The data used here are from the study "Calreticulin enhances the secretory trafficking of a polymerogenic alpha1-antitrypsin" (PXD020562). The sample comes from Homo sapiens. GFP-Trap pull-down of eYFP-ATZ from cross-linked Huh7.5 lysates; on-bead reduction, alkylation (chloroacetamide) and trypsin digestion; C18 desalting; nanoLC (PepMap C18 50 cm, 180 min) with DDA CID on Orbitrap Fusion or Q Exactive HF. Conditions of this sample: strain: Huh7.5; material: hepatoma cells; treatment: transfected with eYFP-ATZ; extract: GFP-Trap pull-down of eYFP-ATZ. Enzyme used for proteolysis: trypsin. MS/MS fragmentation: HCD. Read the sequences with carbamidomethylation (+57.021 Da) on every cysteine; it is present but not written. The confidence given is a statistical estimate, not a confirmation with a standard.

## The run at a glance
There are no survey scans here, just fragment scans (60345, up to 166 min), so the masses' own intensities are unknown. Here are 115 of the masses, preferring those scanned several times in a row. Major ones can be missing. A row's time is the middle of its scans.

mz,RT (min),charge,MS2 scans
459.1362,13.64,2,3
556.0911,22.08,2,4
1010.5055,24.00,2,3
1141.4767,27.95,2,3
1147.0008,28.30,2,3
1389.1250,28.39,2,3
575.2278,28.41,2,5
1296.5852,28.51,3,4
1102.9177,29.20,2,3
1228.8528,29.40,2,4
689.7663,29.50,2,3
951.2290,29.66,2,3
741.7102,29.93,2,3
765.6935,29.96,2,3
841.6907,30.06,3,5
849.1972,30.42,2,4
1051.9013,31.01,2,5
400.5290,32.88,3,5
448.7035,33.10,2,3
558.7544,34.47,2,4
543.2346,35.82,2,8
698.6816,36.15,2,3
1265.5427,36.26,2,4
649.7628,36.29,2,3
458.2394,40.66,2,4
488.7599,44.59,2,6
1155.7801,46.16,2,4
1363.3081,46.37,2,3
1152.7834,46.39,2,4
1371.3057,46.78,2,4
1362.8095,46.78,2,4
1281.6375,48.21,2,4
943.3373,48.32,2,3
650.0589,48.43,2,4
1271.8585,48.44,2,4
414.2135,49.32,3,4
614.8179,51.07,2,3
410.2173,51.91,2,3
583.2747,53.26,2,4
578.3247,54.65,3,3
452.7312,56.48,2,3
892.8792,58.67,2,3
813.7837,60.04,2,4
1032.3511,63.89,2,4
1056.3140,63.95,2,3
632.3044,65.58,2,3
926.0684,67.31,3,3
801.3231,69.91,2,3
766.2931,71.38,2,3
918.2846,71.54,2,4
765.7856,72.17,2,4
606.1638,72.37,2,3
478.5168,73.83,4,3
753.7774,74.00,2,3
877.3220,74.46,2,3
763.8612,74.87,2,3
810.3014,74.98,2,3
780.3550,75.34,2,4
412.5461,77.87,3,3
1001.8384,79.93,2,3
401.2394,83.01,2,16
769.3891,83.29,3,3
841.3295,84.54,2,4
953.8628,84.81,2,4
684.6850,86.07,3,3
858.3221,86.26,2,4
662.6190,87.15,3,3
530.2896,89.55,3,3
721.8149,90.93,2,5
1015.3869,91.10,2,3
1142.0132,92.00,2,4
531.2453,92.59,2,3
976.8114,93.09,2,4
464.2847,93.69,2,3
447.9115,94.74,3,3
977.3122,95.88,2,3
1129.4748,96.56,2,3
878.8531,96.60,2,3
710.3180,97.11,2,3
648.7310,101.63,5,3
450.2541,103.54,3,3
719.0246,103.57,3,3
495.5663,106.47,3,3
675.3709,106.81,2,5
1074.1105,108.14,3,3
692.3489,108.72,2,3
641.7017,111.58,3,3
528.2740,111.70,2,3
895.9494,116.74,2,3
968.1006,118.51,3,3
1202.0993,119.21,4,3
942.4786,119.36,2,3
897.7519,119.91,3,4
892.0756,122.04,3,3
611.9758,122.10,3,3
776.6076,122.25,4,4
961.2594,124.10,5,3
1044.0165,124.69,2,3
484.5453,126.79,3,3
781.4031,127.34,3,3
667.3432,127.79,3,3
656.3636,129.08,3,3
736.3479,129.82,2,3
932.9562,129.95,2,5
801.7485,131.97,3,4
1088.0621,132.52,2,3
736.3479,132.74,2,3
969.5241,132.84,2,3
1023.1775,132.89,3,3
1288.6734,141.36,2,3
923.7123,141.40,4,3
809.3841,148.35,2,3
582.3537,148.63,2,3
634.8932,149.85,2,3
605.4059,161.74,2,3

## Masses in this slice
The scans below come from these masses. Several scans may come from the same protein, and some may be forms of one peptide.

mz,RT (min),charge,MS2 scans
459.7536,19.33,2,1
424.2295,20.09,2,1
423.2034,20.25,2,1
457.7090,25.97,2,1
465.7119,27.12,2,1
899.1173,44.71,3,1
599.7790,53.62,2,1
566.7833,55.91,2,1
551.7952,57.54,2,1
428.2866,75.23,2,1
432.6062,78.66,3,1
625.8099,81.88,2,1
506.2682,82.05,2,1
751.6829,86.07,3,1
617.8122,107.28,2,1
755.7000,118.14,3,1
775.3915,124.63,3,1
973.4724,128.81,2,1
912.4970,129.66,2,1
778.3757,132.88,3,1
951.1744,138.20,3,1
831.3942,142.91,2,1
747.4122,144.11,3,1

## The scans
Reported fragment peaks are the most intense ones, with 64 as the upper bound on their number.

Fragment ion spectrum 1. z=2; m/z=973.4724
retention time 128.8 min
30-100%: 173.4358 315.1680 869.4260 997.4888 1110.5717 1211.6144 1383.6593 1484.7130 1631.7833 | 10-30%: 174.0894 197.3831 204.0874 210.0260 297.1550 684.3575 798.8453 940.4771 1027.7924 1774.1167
Peak assignments:
y5: 684.3575
y7 +GQ: 869.4260
y8 +A: 940.4771
y9 +G: 997.4888
y10 +L: 1110.5717
y11 +T: 1211.6144
y13 +GD: 1383.6593
y14 +T: 1484.7130
y15 +F: 1631.7833
b3 +NSL: 315.1680
b3-H2O: 297.1550
a2: 174.0894
Candidate sequences: {"NSLFTGDTLGAGQFSFQR": "near certain"}
From: Sec1 family domain-containing protein 1 (SCFD1, Q8WVM8)

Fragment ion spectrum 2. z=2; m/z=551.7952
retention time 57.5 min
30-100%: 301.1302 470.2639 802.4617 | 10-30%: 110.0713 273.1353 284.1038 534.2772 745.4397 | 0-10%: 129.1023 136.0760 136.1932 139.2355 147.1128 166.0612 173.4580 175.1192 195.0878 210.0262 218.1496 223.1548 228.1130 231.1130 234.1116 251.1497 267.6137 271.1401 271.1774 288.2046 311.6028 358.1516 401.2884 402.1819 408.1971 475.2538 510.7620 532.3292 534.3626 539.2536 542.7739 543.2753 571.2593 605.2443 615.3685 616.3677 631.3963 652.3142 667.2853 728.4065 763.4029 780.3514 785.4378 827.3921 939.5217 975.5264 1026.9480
Peak assignments:
y1 +R: 175.1192
y2 +L: 288.2046
y3 +L: 401.2884
y4 +M: 532.3292
y5 +V: 631.3963
y6 +N: 745.4397
y7 +G: 802.4617
y8 +H: 939.5217
y8^2: 470.2639
b2 +YH: 301.1302
b3 +G: 358.1516
b5 +NV: 571.2593
b7^2 +ML: 408.1971
y2-NH3: 271.1774
y6-NH3: 728.4065
y7-NH3: 785.4378
a2: 273.1353
internal-HG: 195.0878
internal-GNV: 271.1401
internal-GNVM: 402.1819
imm. H: 110.0713
imm. Y: 136.0760
Candidate sequences: {"YHGNVMLLR": "near certain"}
From: Fatty acid synthase (FASN, P49327)

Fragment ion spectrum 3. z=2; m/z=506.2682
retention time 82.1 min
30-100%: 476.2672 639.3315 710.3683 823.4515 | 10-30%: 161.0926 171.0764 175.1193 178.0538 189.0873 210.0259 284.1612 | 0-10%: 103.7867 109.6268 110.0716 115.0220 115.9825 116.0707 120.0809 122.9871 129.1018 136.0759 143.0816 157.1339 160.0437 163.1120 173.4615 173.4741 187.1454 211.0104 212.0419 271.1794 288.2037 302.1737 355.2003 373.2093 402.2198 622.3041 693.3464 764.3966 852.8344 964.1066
Peak assignments:
y1 +R: 175.1193
y2 +L: 288.2037
y4 +GM: 476.2672
y5 +Y: 639.3315
y6 +A: 710.3683
y7 +L: 823.4515
b2 +ST: 189.0873
b3 +L: 302.1737
b4 +A: 373.2093
y2-NH3: 271.1794
y3-NH3: 402.2198
y5-NH3: 622.3041
y6-NH3: 693.3464
b2-H2O: 171.0764
b3-H2O: 284.1612
b4-H2O: 355.2003
a2: 161.0926
imm. Y: 136.0759
Candidate sequences: {"STLAYGMLR": "near certain"}
From: tRNA (guanine(6)-N(2))-methyltransferase THUMP3 (THUMPD3, Q9BV44)

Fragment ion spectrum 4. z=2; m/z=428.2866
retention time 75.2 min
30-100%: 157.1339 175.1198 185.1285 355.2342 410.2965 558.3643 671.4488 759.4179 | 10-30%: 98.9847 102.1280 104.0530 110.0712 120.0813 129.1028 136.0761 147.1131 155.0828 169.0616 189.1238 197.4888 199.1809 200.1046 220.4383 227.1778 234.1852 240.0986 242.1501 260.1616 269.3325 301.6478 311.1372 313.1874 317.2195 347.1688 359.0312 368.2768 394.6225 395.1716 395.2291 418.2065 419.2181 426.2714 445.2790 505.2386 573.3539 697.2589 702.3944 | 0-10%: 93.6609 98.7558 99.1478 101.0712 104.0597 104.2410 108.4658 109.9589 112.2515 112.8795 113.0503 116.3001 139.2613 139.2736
Peak assignments:
y1 +K: 147.1131
y3 +AV: 317.2195
y4 +Q: 445.2790
y5 +I: 558.3643
y6 +L: 671.4488
b2 +AL: 185.1285
y1-H2O: 129.1028
a2: 157.1339
internal-IQA: 313.1874
internal-LIQ: 355.2342
internal-LIQA: 426.2714
imm. Q: 101.0712
Candidate sequences: {"ALLIQAVK": "likely"}
From: Tumor protein p63-regulated gene 1-like protein (TPRG1L, Q5T0D9), if the peptide is right

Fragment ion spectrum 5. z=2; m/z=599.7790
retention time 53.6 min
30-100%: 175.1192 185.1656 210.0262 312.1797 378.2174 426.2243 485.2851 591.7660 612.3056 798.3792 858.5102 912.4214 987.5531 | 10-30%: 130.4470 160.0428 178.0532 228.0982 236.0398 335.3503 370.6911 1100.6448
Peak assignments:
y1 +R: 175.1192
y2 +H: 312.1797
y3 +N: 426.2243
y4 +W: 612.3056
y5 +W: 798.3792
y6 +N: 912.4214
Candidate sequences: {"GASANWWNHR": "near certain"}
From: Acyl-CoA 6-desaturase (FADS2, O95864)

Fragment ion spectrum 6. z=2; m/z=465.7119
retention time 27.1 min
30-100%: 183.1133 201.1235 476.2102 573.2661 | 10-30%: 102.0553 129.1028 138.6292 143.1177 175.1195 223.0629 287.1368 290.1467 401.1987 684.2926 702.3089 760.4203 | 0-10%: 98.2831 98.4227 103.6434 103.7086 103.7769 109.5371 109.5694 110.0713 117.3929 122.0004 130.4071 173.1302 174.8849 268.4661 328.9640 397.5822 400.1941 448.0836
Peak assignments:
y1 +R: 175.1195
y2 +D: 290.1467
y4 +GE: 476.2102
y5 +P: 573.2661
y5^2: 287.1368
y6 +E: 702.3089
y6-H2O: 684.2926
a1: 102.0553
a2: 201.1235
Candidate sequences: {"EVEPGEDR": "near certain"}
From: N-alpha-acetyltransferase 30 (NAA30, Q147X3)

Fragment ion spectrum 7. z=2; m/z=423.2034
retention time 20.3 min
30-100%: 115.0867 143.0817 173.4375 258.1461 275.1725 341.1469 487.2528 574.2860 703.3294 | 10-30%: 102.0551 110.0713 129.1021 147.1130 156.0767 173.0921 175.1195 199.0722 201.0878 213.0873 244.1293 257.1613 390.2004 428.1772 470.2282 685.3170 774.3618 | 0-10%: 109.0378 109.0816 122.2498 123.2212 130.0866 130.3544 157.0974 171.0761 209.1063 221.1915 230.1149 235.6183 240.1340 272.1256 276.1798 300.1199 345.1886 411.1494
Peak assignments:
y1 +K: 147.1130
y2 +Q: 275.1725
y3 +D: 390.2004
y4 +P: 487.2528
y4^2: 244.1293
y5 +S: 574.2860
y6 +E: 703.3294
y7 +A: 774.3618
b2 +AA: 143.0817
b3 +E: 272.1256
y1-H2O: 129.1021
y1-NH3: 130.0866
y2-H2O: 257.1613
y2-NH3: 258.1461
y4-NH3: 470.2282
y4-NH3^2: 235.6183
y6-H2O: 685.3170
b4-H2O: 341.1469
a2: 115.0867
internal-AE-CO: 173.0921
internal-AE: 201.0878
internal-PD: 213.0873
internal-SPD: 300.1199
internal-SPDQ: 428.1772
imm. E: 102.0551
Candidate sequences: {"AAESPDQK": "near certain"}
From: Monocarboxylate transporter 1 (SLC16A1, P53985)

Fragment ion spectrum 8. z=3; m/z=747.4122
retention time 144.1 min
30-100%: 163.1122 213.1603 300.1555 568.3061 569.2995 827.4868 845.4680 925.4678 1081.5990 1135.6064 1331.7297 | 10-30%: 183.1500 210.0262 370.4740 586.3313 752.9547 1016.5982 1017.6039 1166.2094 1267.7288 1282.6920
Peak assignments:
y5: 569.2995
y8 +ENI: 925.4678
y10 +PI: 1135.6064
y10^2: 568.3061
y11 +F: 1282.6920
b2 +VL: 213.1603
b8: 845.4680
b8-H2O: 827.4868
internal-LGE: 300.1555
Candidate sequences: {"VLLYGLGEIFPIENIYSATK": "very likely"}
From: Protein phosphatase EYA3 (EYA3, Q99504)

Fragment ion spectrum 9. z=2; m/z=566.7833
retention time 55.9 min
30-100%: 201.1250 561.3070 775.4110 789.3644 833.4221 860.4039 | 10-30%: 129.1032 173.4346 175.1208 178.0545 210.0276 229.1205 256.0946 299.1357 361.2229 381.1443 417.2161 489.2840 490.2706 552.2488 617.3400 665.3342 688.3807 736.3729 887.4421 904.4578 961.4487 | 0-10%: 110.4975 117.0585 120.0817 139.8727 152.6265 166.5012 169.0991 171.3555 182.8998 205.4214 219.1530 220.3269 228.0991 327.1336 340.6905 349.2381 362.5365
Peak assignments:
y1 +R: 175.1208
y4 +SLN: 489.2840
y5 +Q: 617.3400
y6 +A: 688.3807
y7 +S: 775.4110
y8 +E: 904.4578
b2 +DL: 229.1205
a2: 201.1250
Candidate sequences: {"DLESAQSLNR": "near certain"}
From: Protein jagged-1 (JAG1, P78504)

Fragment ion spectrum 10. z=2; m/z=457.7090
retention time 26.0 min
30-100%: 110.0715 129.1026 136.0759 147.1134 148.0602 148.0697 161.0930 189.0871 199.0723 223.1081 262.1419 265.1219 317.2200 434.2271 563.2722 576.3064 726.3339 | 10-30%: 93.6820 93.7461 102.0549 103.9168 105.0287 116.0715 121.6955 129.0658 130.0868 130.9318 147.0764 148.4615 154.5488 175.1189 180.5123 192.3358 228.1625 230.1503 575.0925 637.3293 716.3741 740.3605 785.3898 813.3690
Peak assignments:
y1 +K: 147.1134
y2 +D: 262.1419
y4 +TA: 434.2271
y5 +E: 563.2722
y6 +Y: 726.3339
y7 +S: 813.3690
b2 +TS: 189.0871
y1-H2O: 129.1026
y1-NH3: 130.0868
a2: 161.0930
imm. E: 102.0549
imm. Y: 136.0759
Candidate sequences: {"TSYETADK": "near certain"}
From: Calpain-7 (CAPN7, Q9Y6W3)

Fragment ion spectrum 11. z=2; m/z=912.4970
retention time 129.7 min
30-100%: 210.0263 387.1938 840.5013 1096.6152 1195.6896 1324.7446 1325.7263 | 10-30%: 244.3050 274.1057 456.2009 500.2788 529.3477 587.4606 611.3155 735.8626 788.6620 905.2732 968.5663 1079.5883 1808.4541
Peak assignments:
y5: 529.3477
y8 +PVD: 840.5013
y9 +Q: 968.5663
y10 +Q: 1096.6152
y11 +V: 1195.6896
y12 +E: 1324.7446
b3 +TGD: 274.1057
b4 +L: 387.1938
b5 +L: 500.2788
y10-NH3: 1079.5883
b6-H2O: 611.3155
Candidate sequences: {"TGDLLEVQQPVDLGALR": "near certain"}
From: 5-oxoprolinase (OPLAH, O14841)

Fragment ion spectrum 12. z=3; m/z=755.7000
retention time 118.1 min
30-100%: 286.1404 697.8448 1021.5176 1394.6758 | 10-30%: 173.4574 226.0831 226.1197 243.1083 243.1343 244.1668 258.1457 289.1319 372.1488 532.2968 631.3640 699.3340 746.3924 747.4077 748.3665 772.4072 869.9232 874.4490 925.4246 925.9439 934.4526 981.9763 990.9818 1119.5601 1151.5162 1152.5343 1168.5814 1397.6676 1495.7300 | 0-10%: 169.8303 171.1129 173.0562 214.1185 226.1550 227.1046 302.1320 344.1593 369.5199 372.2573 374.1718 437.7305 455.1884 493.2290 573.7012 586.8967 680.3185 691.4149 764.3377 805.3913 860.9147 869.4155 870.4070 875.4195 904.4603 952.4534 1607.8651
Peak assignments:
y2 +PK: 244.1668
y3 +K: 372.2573
y4 +C: 532.2968
y5 +V: 631.3640
y6 +D: 746.3924
y7 +Q: 874.4490
y7^2: 437.7305
y8 +F: 1021.5176
y9 +F: 1168.5814
y11 +PE: 1394.6758
y11^2: 697.8448
y12 +T: 1495.7300
y12^2: 748.3665
y14^2 +NQ: 869.4155
b2 +DG: 173.0562
b3 +L: 286.1404
y2-H2O: 226.1550
y14-NH3^2: 860.9147
y15-NH3^2: 925.4246
y16-NH3^2: 981.9763
a3: 258.1457
internal-GL: 171.1129
internal-PE: 227.1046
internal-NQ: 243.1083
internal-LE: 243.1343
internal-CK: 289.1319
internal-NQT: 344.1593
internal-PEF: 374.1718
y14^2 isotope: 869.9232
Candidate sequences: {"DGLLENQTPEFFQDVCKPK": "near certain"}
From: Fatty acid synthase (FASN, P49327)

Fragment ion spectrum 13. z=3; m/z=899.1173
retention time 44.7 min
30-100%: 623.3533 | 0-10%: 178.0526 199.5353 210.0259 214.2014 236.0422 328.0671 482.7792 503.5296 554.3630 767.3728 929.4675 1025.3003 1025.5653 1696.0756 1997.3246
Peak assignments: none made
Candidate sequences: unknown

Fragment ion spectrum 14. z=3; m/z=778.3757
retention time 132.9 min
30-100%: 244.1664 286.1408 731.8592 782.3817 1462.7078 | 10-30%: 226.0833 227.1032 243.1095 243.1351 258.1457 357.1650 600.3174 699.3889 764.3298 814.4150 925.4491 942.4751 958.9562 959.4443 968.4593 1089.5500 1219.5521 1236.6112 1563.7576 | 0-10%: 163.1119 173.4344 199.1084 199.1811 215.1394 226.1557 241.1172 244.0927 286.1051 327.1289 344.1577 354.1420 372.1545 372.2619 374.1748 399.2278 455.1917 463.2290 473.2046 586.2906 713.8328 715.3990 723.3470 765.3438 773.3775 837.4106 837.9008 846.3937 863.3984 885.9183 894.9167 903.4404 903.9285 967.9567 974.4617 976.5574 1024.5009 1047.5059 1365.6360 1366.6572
Peak assignments: none made
Candidate sequences: not identified

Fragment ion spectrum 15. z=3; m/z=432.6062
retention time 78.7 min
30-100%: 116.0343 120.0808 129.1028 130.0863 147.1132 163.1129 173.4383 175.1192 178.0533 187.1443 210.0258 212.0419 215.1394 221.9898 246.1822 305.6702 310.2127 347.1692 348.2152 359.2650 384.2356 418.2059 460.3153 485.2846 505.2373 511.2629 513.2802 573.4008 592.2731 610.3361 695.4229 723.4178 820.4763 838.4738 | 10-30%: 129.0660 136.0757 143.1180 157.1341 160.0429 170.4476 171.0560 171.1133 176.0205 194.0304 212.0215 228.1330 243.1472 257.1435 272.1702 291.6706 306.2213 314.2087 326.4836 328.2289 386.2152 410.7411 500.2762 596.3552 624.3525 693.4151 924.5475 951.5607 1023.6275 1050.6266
Peak assignments:
y1 +K: 147.1132
y2 +V: 246.1822
y3 +L: 359.2650
y4 +T: 460.3153
y5 +L: 573.4008
b2 +VQ: 228.1330
b3 +R: 384.2356
b4 +E: 513.2802
b4^2: 257.1435
b5 +P: 610.3361
b5^2: 305.6702
b6 +L: 723.4178
b9 +LTL: 1050.6266
y1-H2O: 129.1028
y1-NH3: 130.0863
a4: 485.2846
a6: 695.4229
internal-TLV: 314.2087
internal-QREP: 511.2629
Candidate sequences: {"VQREPLLTLVK": "near certain"}
From: 26S proteasome non-ATPase regulatory subunit 2 (PSMD2, Q13200)

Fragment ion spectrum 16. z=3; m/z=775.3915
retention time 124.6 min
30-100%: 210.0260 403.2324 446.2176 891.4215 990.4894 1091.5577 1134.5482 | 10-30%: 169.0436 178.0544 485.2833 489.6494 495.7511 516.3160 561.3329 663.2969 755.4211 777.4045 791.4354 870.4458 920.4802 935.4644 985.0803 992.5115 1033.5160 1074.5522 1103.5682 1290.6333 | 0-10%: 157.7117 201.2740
Peak assignments: none made
Candidate sequences: unknown

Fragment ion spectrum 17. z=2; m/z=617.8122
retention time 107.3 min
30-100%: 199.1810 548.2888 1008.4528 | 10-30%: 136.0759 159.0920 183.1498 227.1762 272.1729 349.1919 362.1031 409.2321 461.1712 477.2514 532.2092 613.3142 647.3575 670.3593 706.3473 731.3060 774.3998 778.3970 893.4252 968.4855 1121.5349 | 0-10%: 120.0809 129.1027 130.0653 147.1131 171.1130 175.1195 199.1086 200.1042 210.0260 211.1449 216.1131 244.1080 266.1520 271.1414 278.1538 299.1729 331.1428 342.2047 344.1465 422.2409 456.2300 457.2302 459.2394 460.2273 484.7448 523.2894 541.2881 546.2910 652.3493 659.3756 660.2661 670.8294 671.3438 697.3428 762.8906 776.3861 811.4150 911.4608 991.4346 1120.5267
Peak assignments:
y1 +K: 147.1131
y2 +M: 278.1538
y3 +A: 349.1919
y4 +Q: 477.2514
y5 +A: 548.2888
y6 +V: 647.3575
y7 +M: 778.3970
y8 +D: 893.4252
y9 +D: 1008.4528
y10 +I: 1121.5349
b2 +LI: 227.1762
b3 +D: 342.2047
b4 +D: 457.2302
y1-H2O: 129.1027
y4-H2O: 459.2394
y4-NH3: 460.2273
y9-NH3: 991.4346
a2: 199.1810
internal-VA: 171.1130
internal-AQ: 200.1042
internal-AQA: 271.1414
internal-VAQ: 299.1729
internal-QAM: 331.1428
internal-IDD: 344.1465
internal-DDM: 362.1031
internal-DDMV: 461.1712
Candidate sequences: {"LIDDMVAQAMK": "near certain"}
From: Isocitrate dehydrogenase [NADP] cytoplasmic (IDH1, O75874)

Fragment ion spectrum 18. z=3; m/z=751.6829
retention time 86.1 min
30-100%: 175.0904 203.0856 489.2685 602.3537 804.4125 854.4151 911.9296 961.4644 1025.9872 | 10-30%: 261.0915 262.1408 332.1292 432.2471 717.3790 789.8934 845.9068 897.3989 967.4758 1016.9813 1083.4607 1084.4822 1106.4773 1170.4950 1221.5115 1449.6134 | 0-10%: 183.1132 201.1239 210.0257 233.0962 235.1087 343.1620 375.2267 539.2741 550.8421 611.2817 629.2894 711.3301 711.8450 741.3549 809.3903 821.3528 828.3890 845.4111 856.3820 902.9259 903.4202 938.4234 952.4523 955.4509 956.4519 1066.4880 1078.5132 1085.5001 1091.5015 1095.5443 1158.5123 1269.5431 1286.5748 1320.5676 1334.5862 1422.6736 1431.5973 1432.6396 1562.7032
Peak assignments:
y2 +DK: 262.1408
y3 +L: 375.2267
y4 +G: 432.2471
y5 +G: 489.2685
y6 +I: 602.3537
y7 +D: 717.3790
y8 +S: 804.4125
y9 +Y: 967.4758
y10 +Q: 1095.5443
y13 +PTE: 1422.6736
y13^2: 711.8450
y14^2 +R: 789.8934
y15^2 +E: 854.4151
y16^2 +D: 911.9296
y17^2 +V: 961.4644
y18^2 +E: 1025.9872
y19^2 +M: 1091.5015
b2 +AM: 203.0856
b3 +E: 332.1292
b10: 1158.5123
b11 +Q: 1286.5748
y10-NH3: 1078.5132
y15-H2O^2: 845.4111
y15-NH3^2: 845.9068
y16-H2O^2: 902.9259
y16-NH3^2: 903.4202
y17-H2O^2: 952.4523
y18-H2O^2: 1016.9813
b11-NH3: 1269.5431
a2: 175.0904
internal-ME-CO: 233.0962
internal-ME: 261.0915
internal-DIGG: 343.1620
Candidate sequences: {"AMEVDERPTEQYSDIGGLDK": "near certain"}
From: 26S proteasome regulatory subunit 6A (PSMC3, P17980)
Likely interfering peptide: FSVSGEGEGDATYGK (2+, m/z 752.33): b2 235.1087, y7 711.3301, y9 897.3989, y11 1083.4607, y12 1170.4950

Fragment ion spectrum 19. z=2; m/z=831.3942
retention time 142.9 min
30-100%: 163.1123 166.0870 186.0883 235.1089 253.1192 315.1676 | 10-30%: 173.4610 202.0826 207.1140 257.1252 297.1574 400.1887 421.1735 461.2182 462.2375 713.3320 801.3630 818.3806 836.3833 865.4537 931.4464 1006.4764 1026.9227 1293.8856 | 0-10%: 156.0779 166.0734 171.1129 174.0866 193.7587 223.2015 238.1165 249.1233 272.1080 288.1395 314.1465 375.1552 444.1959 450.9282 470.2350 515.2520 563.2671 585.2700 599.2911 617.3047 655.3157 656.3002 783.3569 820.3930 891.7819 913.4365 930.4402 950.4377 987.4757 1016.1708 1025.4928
Relative to scan 1, this peptide measures about 284.16 Da lighter. The peaks in common include that scan's b3. Shifted by that mass: scan 1's y7 to 585.2700 (y5 here), y9 to 713.3320 (y7 here).
Peak assignments:
y1 +F: 166.0870
y2 +S: 253.1192
y3 +F: 400.1887
y5 +GQ: 585.2700
y6 +A: 656.3002
y7 +G: 713.3320
b2 +NS: 202.0826
b3 +L: 315.1676
b4 +F: 462.2375
b8: 836.3833
y2-H2O: 235.1089
b3-H2O: 297.1574
a2: 174.0866
internal-LG: 171.1129
internal-GQ: 186.0883
internal-FT: 249.1233
internal-AGQ: 257.1252
internal-GAGQ: 314.1465
internal-TGDT: 375.1552
internal-FTGD: 421.1735
Candidate sequences: {"NSLFTGDTLGAGQFSF": "near certain"}
From: Sec1 family domain-containing protein 1 (SCFD1, Q8WVM8)

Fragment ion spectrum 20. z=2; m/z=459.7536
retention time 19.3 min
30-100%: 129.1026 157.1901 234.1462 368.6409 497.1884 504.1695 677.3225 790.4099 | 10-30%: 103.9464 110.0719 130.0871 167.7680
Peak assignments:
y2 +SK: 234.1462
y6: 677.3225
y7 +I: 790.4099
y1-H2O: 129.1026
y1-NH3: 130.0871
Candidate sequences: {"KINQNSSK": "very likely"}
From: tRNA (guanine(6)-N(2))-methyltransferase THUMP3 (THUMPD3, Q9BV44)

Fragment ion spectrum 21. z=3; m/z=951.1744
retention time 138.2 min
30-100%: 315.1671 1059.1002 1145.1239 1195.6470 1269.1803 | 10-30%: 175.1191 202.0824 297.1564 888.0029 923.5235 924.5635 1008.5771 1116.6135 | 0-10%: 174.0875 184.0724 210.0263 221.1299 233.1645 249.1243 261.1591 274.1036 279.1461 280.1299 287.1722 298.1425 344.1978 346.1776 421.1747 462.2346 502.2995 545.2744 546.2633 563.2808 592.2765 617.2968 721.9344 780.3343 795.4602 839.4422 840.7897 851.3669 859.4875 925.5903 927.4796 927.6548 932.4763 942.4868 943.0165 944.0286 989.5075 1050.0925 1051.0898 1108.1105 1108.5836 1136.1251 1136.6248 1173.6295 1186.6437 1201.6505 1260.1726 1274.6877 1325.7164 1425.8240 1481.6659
Relative to scan 19, this peptide measures about 1189.73 Da heavier. Shared peaks include scan 19's b2, b3 and b4.
Peak assignments:
y1 +R: 175.1191
y4 +LVD: 502.2995
y12^2: 721.9344
y13^2 +F: 795.4602
y14^2 +Q: 859.4875
y15^2 +G: 888.0029
y16^2 +A: 923.5235
y18^2 +LG: 1008.5771
y19^2 +T: 1059.1002
y20^2 +D: 1116.6135
y21^2 +G: 1145.1239
y22^2 +T: 1195.6470
y23^2 +F: 1269.1803
y24^2 +L: 1325.7164
b2 +NS: 202.0824
b3 +L: 315.1671
b4 +F: 462.2346
b5 +T: 563.2808
y12-NH3: 1425.8240
y19-H2O^2: 1050.0925
y21-H2O^2: 1136.1251
y22-H2O^2: 1186.6437
y23-H2O^2: 1260.1726
b2-H2O: 184.0724
b3-H2O: 297.1564
b3-NH3: 298.1425
b5-H2O: 545.2744
a2: 174.0875
a3: 287.1722
internal-FT-CO: 221.1299
internal-LF-CO: 233.1645
internal-FT: 249.1243
internal-LF: 261.1591
internal-TGD: 274.1036
internal-FTGD: 421.1747
y21-H2O^2 isotope: 1136.6248
Candidate sequences: {"NSLFTGDTLGAGQFSFQRPLLVLVDR": "near certain"}
From: Sec1 family domain-containing protein 1 (SCFD1, Q8WVM8)

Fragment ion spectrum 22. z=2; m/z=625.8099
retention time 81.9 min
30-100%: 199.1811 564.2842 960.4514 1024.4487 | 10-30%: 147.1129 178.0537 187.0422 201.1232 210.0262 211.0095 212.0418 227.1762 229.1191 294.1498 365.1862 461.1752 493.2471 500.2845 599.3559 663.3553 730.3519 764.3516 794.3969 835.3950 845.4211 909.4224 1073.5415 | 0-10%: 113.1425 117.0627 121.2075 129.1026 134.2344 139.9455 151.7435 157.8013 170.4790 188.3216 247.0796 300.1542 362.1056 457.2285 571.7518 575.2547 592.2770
Compared with scan 17, the neutral mass is about 16.00 Da heavier. Shared peaks include that scan's b2, b4 and y1. Shifted by that mass: that scan's y2 to 294.1498, y3 to 365.1862, y4 to 493.2471, y5 to 564.2842, y6 to 663.3553.
Peak assignments:
y1 +K: 147.1129
y2 +M[Oxidation]: 294.1498
y3 +A: 365.1862
y4 +Q: 493.2471
y5 +A: 564.2842
y6 +V: 663.3553
y7 +M: 794.3969
y8 +D: 909.4224
y9 +D: 1024.4487
b2 +LI: 227.1762
b4 +DD: 457.2285
y1-H2O: 129.1026
y5-CH4SO: 500.2845
y6-CH4SO: 599.3559
y8-CH4SO: 845.4211
y9-CH4SO: 960.4514
y10-CH4SO: 1073.5415
a2: 199.1811
internal-ID-CO: 201.1232
internal-ID: 229.1191
internal-DDM: 362.1056
internal-DDMV: 461.1752
Candidate sequences: {"LIDDMVAQAM[Oxidation]K": "near certain"}
From: Isocitrate dehydrogenase [NADP] cytoplasmic (IDH1, O75874)

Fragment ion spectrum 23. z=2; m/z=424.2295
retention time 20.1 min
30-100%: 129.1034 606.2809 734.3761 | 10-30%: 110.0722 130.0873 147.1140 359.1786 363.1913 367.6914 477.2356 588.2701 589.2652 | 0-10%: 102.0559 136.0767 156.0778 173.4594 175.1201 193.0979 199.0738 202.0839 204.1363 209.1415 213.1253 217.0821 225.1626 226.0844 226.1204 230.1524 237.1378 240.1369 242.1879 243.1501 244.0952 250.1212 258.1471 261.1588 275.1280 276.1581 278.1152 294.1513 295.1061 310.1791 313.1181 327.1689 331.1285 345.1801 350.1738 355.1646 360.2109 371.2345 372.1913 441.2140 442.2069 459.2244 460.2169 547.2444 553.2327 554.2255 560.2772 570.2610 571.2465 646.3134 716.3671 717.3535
Peak assignments:
y1 +K: 147.1140
y2 +E: 276.1581
y3 +S: 363.1913
y4 +N: 477.2356
y5 +E: 606.2809
y6 +K: 734.3761
y6^2: 367.6914
b2 +IK: 242.1879
b3 +E: 371.2345
y1-H2O: 129.1034
y1-NH3: 130.0873
y2-H2O: 258.1471
y3-H2O: 345.1801
y4-H2O: 459.2244
y5-H2O: 588.2701
y6-H2O: 716.3671
y6-NH3: 717.3535
y6-NH3^2: 359.1786
b2-NH3: 225.1626
internal-SE-H2O: 199.0738
internal-NS: 202.0839
internal-SE: 217.0821
internal-EN-H2O: 226.0844
internal-EN: 244.0952
internal-ENS-H2O: 313.1181
internal-ENS: 331.1285
internal-KEN: 372.1913
imm. E: 102.0559
Candidate sequences: {"IKENSEK": "near certain"}
From: 26S proteasome regulatory subunit 6A (PSMC3, P17980)

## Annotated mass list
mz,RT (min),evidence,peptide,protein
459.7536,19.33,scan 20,KINQNSSK,THUMPD3
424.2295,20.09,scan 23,IKENSEK,PSMC3
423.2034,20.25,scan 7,AAESPDQK,SLC16A1
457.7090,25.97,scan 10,TSYETADK,CAPN7
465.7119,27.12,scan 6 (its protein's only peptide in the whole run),EVEPGEDR,NAA30 (rests on one peptide)
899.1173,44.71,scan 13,no label,-
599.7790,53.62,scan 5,GASANWWNHR,FADS2
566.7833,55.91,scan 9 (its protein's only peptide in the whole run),DLESAQSLNR,JAG1 (rests on one peptide)
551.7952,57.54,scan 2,YHGNVMLLR,FASN
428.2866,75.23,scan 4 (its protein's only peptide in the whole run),ALLIQAVK (uncertain),"TPRG1L, if the peptide is right (rests on one peptide)"
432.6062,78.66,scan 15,VQREPLLTLVK,PSMD2
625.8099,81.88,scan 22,LIDDMVAQAM[Oxidation]K,IDH1
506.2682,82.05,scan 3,STLAYGMLR,THUMPD3
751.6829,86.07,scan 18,AMEVDERPTEQYSDIGGLDK,PSMC3
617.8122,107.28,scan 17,LIDDMVAQAMK,IDH1
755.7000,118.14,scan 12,DGLLENQTPEFFQDVCKPK,FASN
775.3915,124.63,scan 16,no label,-
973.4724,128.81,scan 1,NSLFTGDTLGAGQFSFQR,SCFD1
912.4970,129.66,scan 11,TGDLLEVQQPVDLGALR,OPLAH
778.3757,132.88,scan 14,no label,-
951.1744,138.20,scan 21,NSLFTGDTLGAGQFSFQRPLLVLVDR,SCFD1
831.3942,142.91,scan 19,NSLFTGDTLGAGQFSF,SCFD1
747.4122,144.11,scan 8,VLLYGLGEIFPIENIYSATK,EYA3

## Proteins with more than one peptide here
- Scans 1, 19 and 21: 3 peptides of Sec1 family domain-containing protein 1 (SCFD1, Q8WVM8). These scans cover residues 238-263 of its 642 residues.
- Scans 2 and 12: 2 peptides of Fatty acid synthase (FASN, P49327). These scans cover residues 1977-1995 and 2439-2447 of its 2511 residues.
- Scans 3 and 20: 2 peptides of tRNA (guanine(6)-N(2))-methyltransferase THUMP3 (THUMPD3, Q9BV44). These scans cover residues 148-155 and 305-313 of its 507 residues.
- Scans 18 and 23: 2 peptides of 26S proteasome regulatory subunit 6A (PSMC3, P17980). These scans cover residues 73-79 and 174-193 of its 439 residues.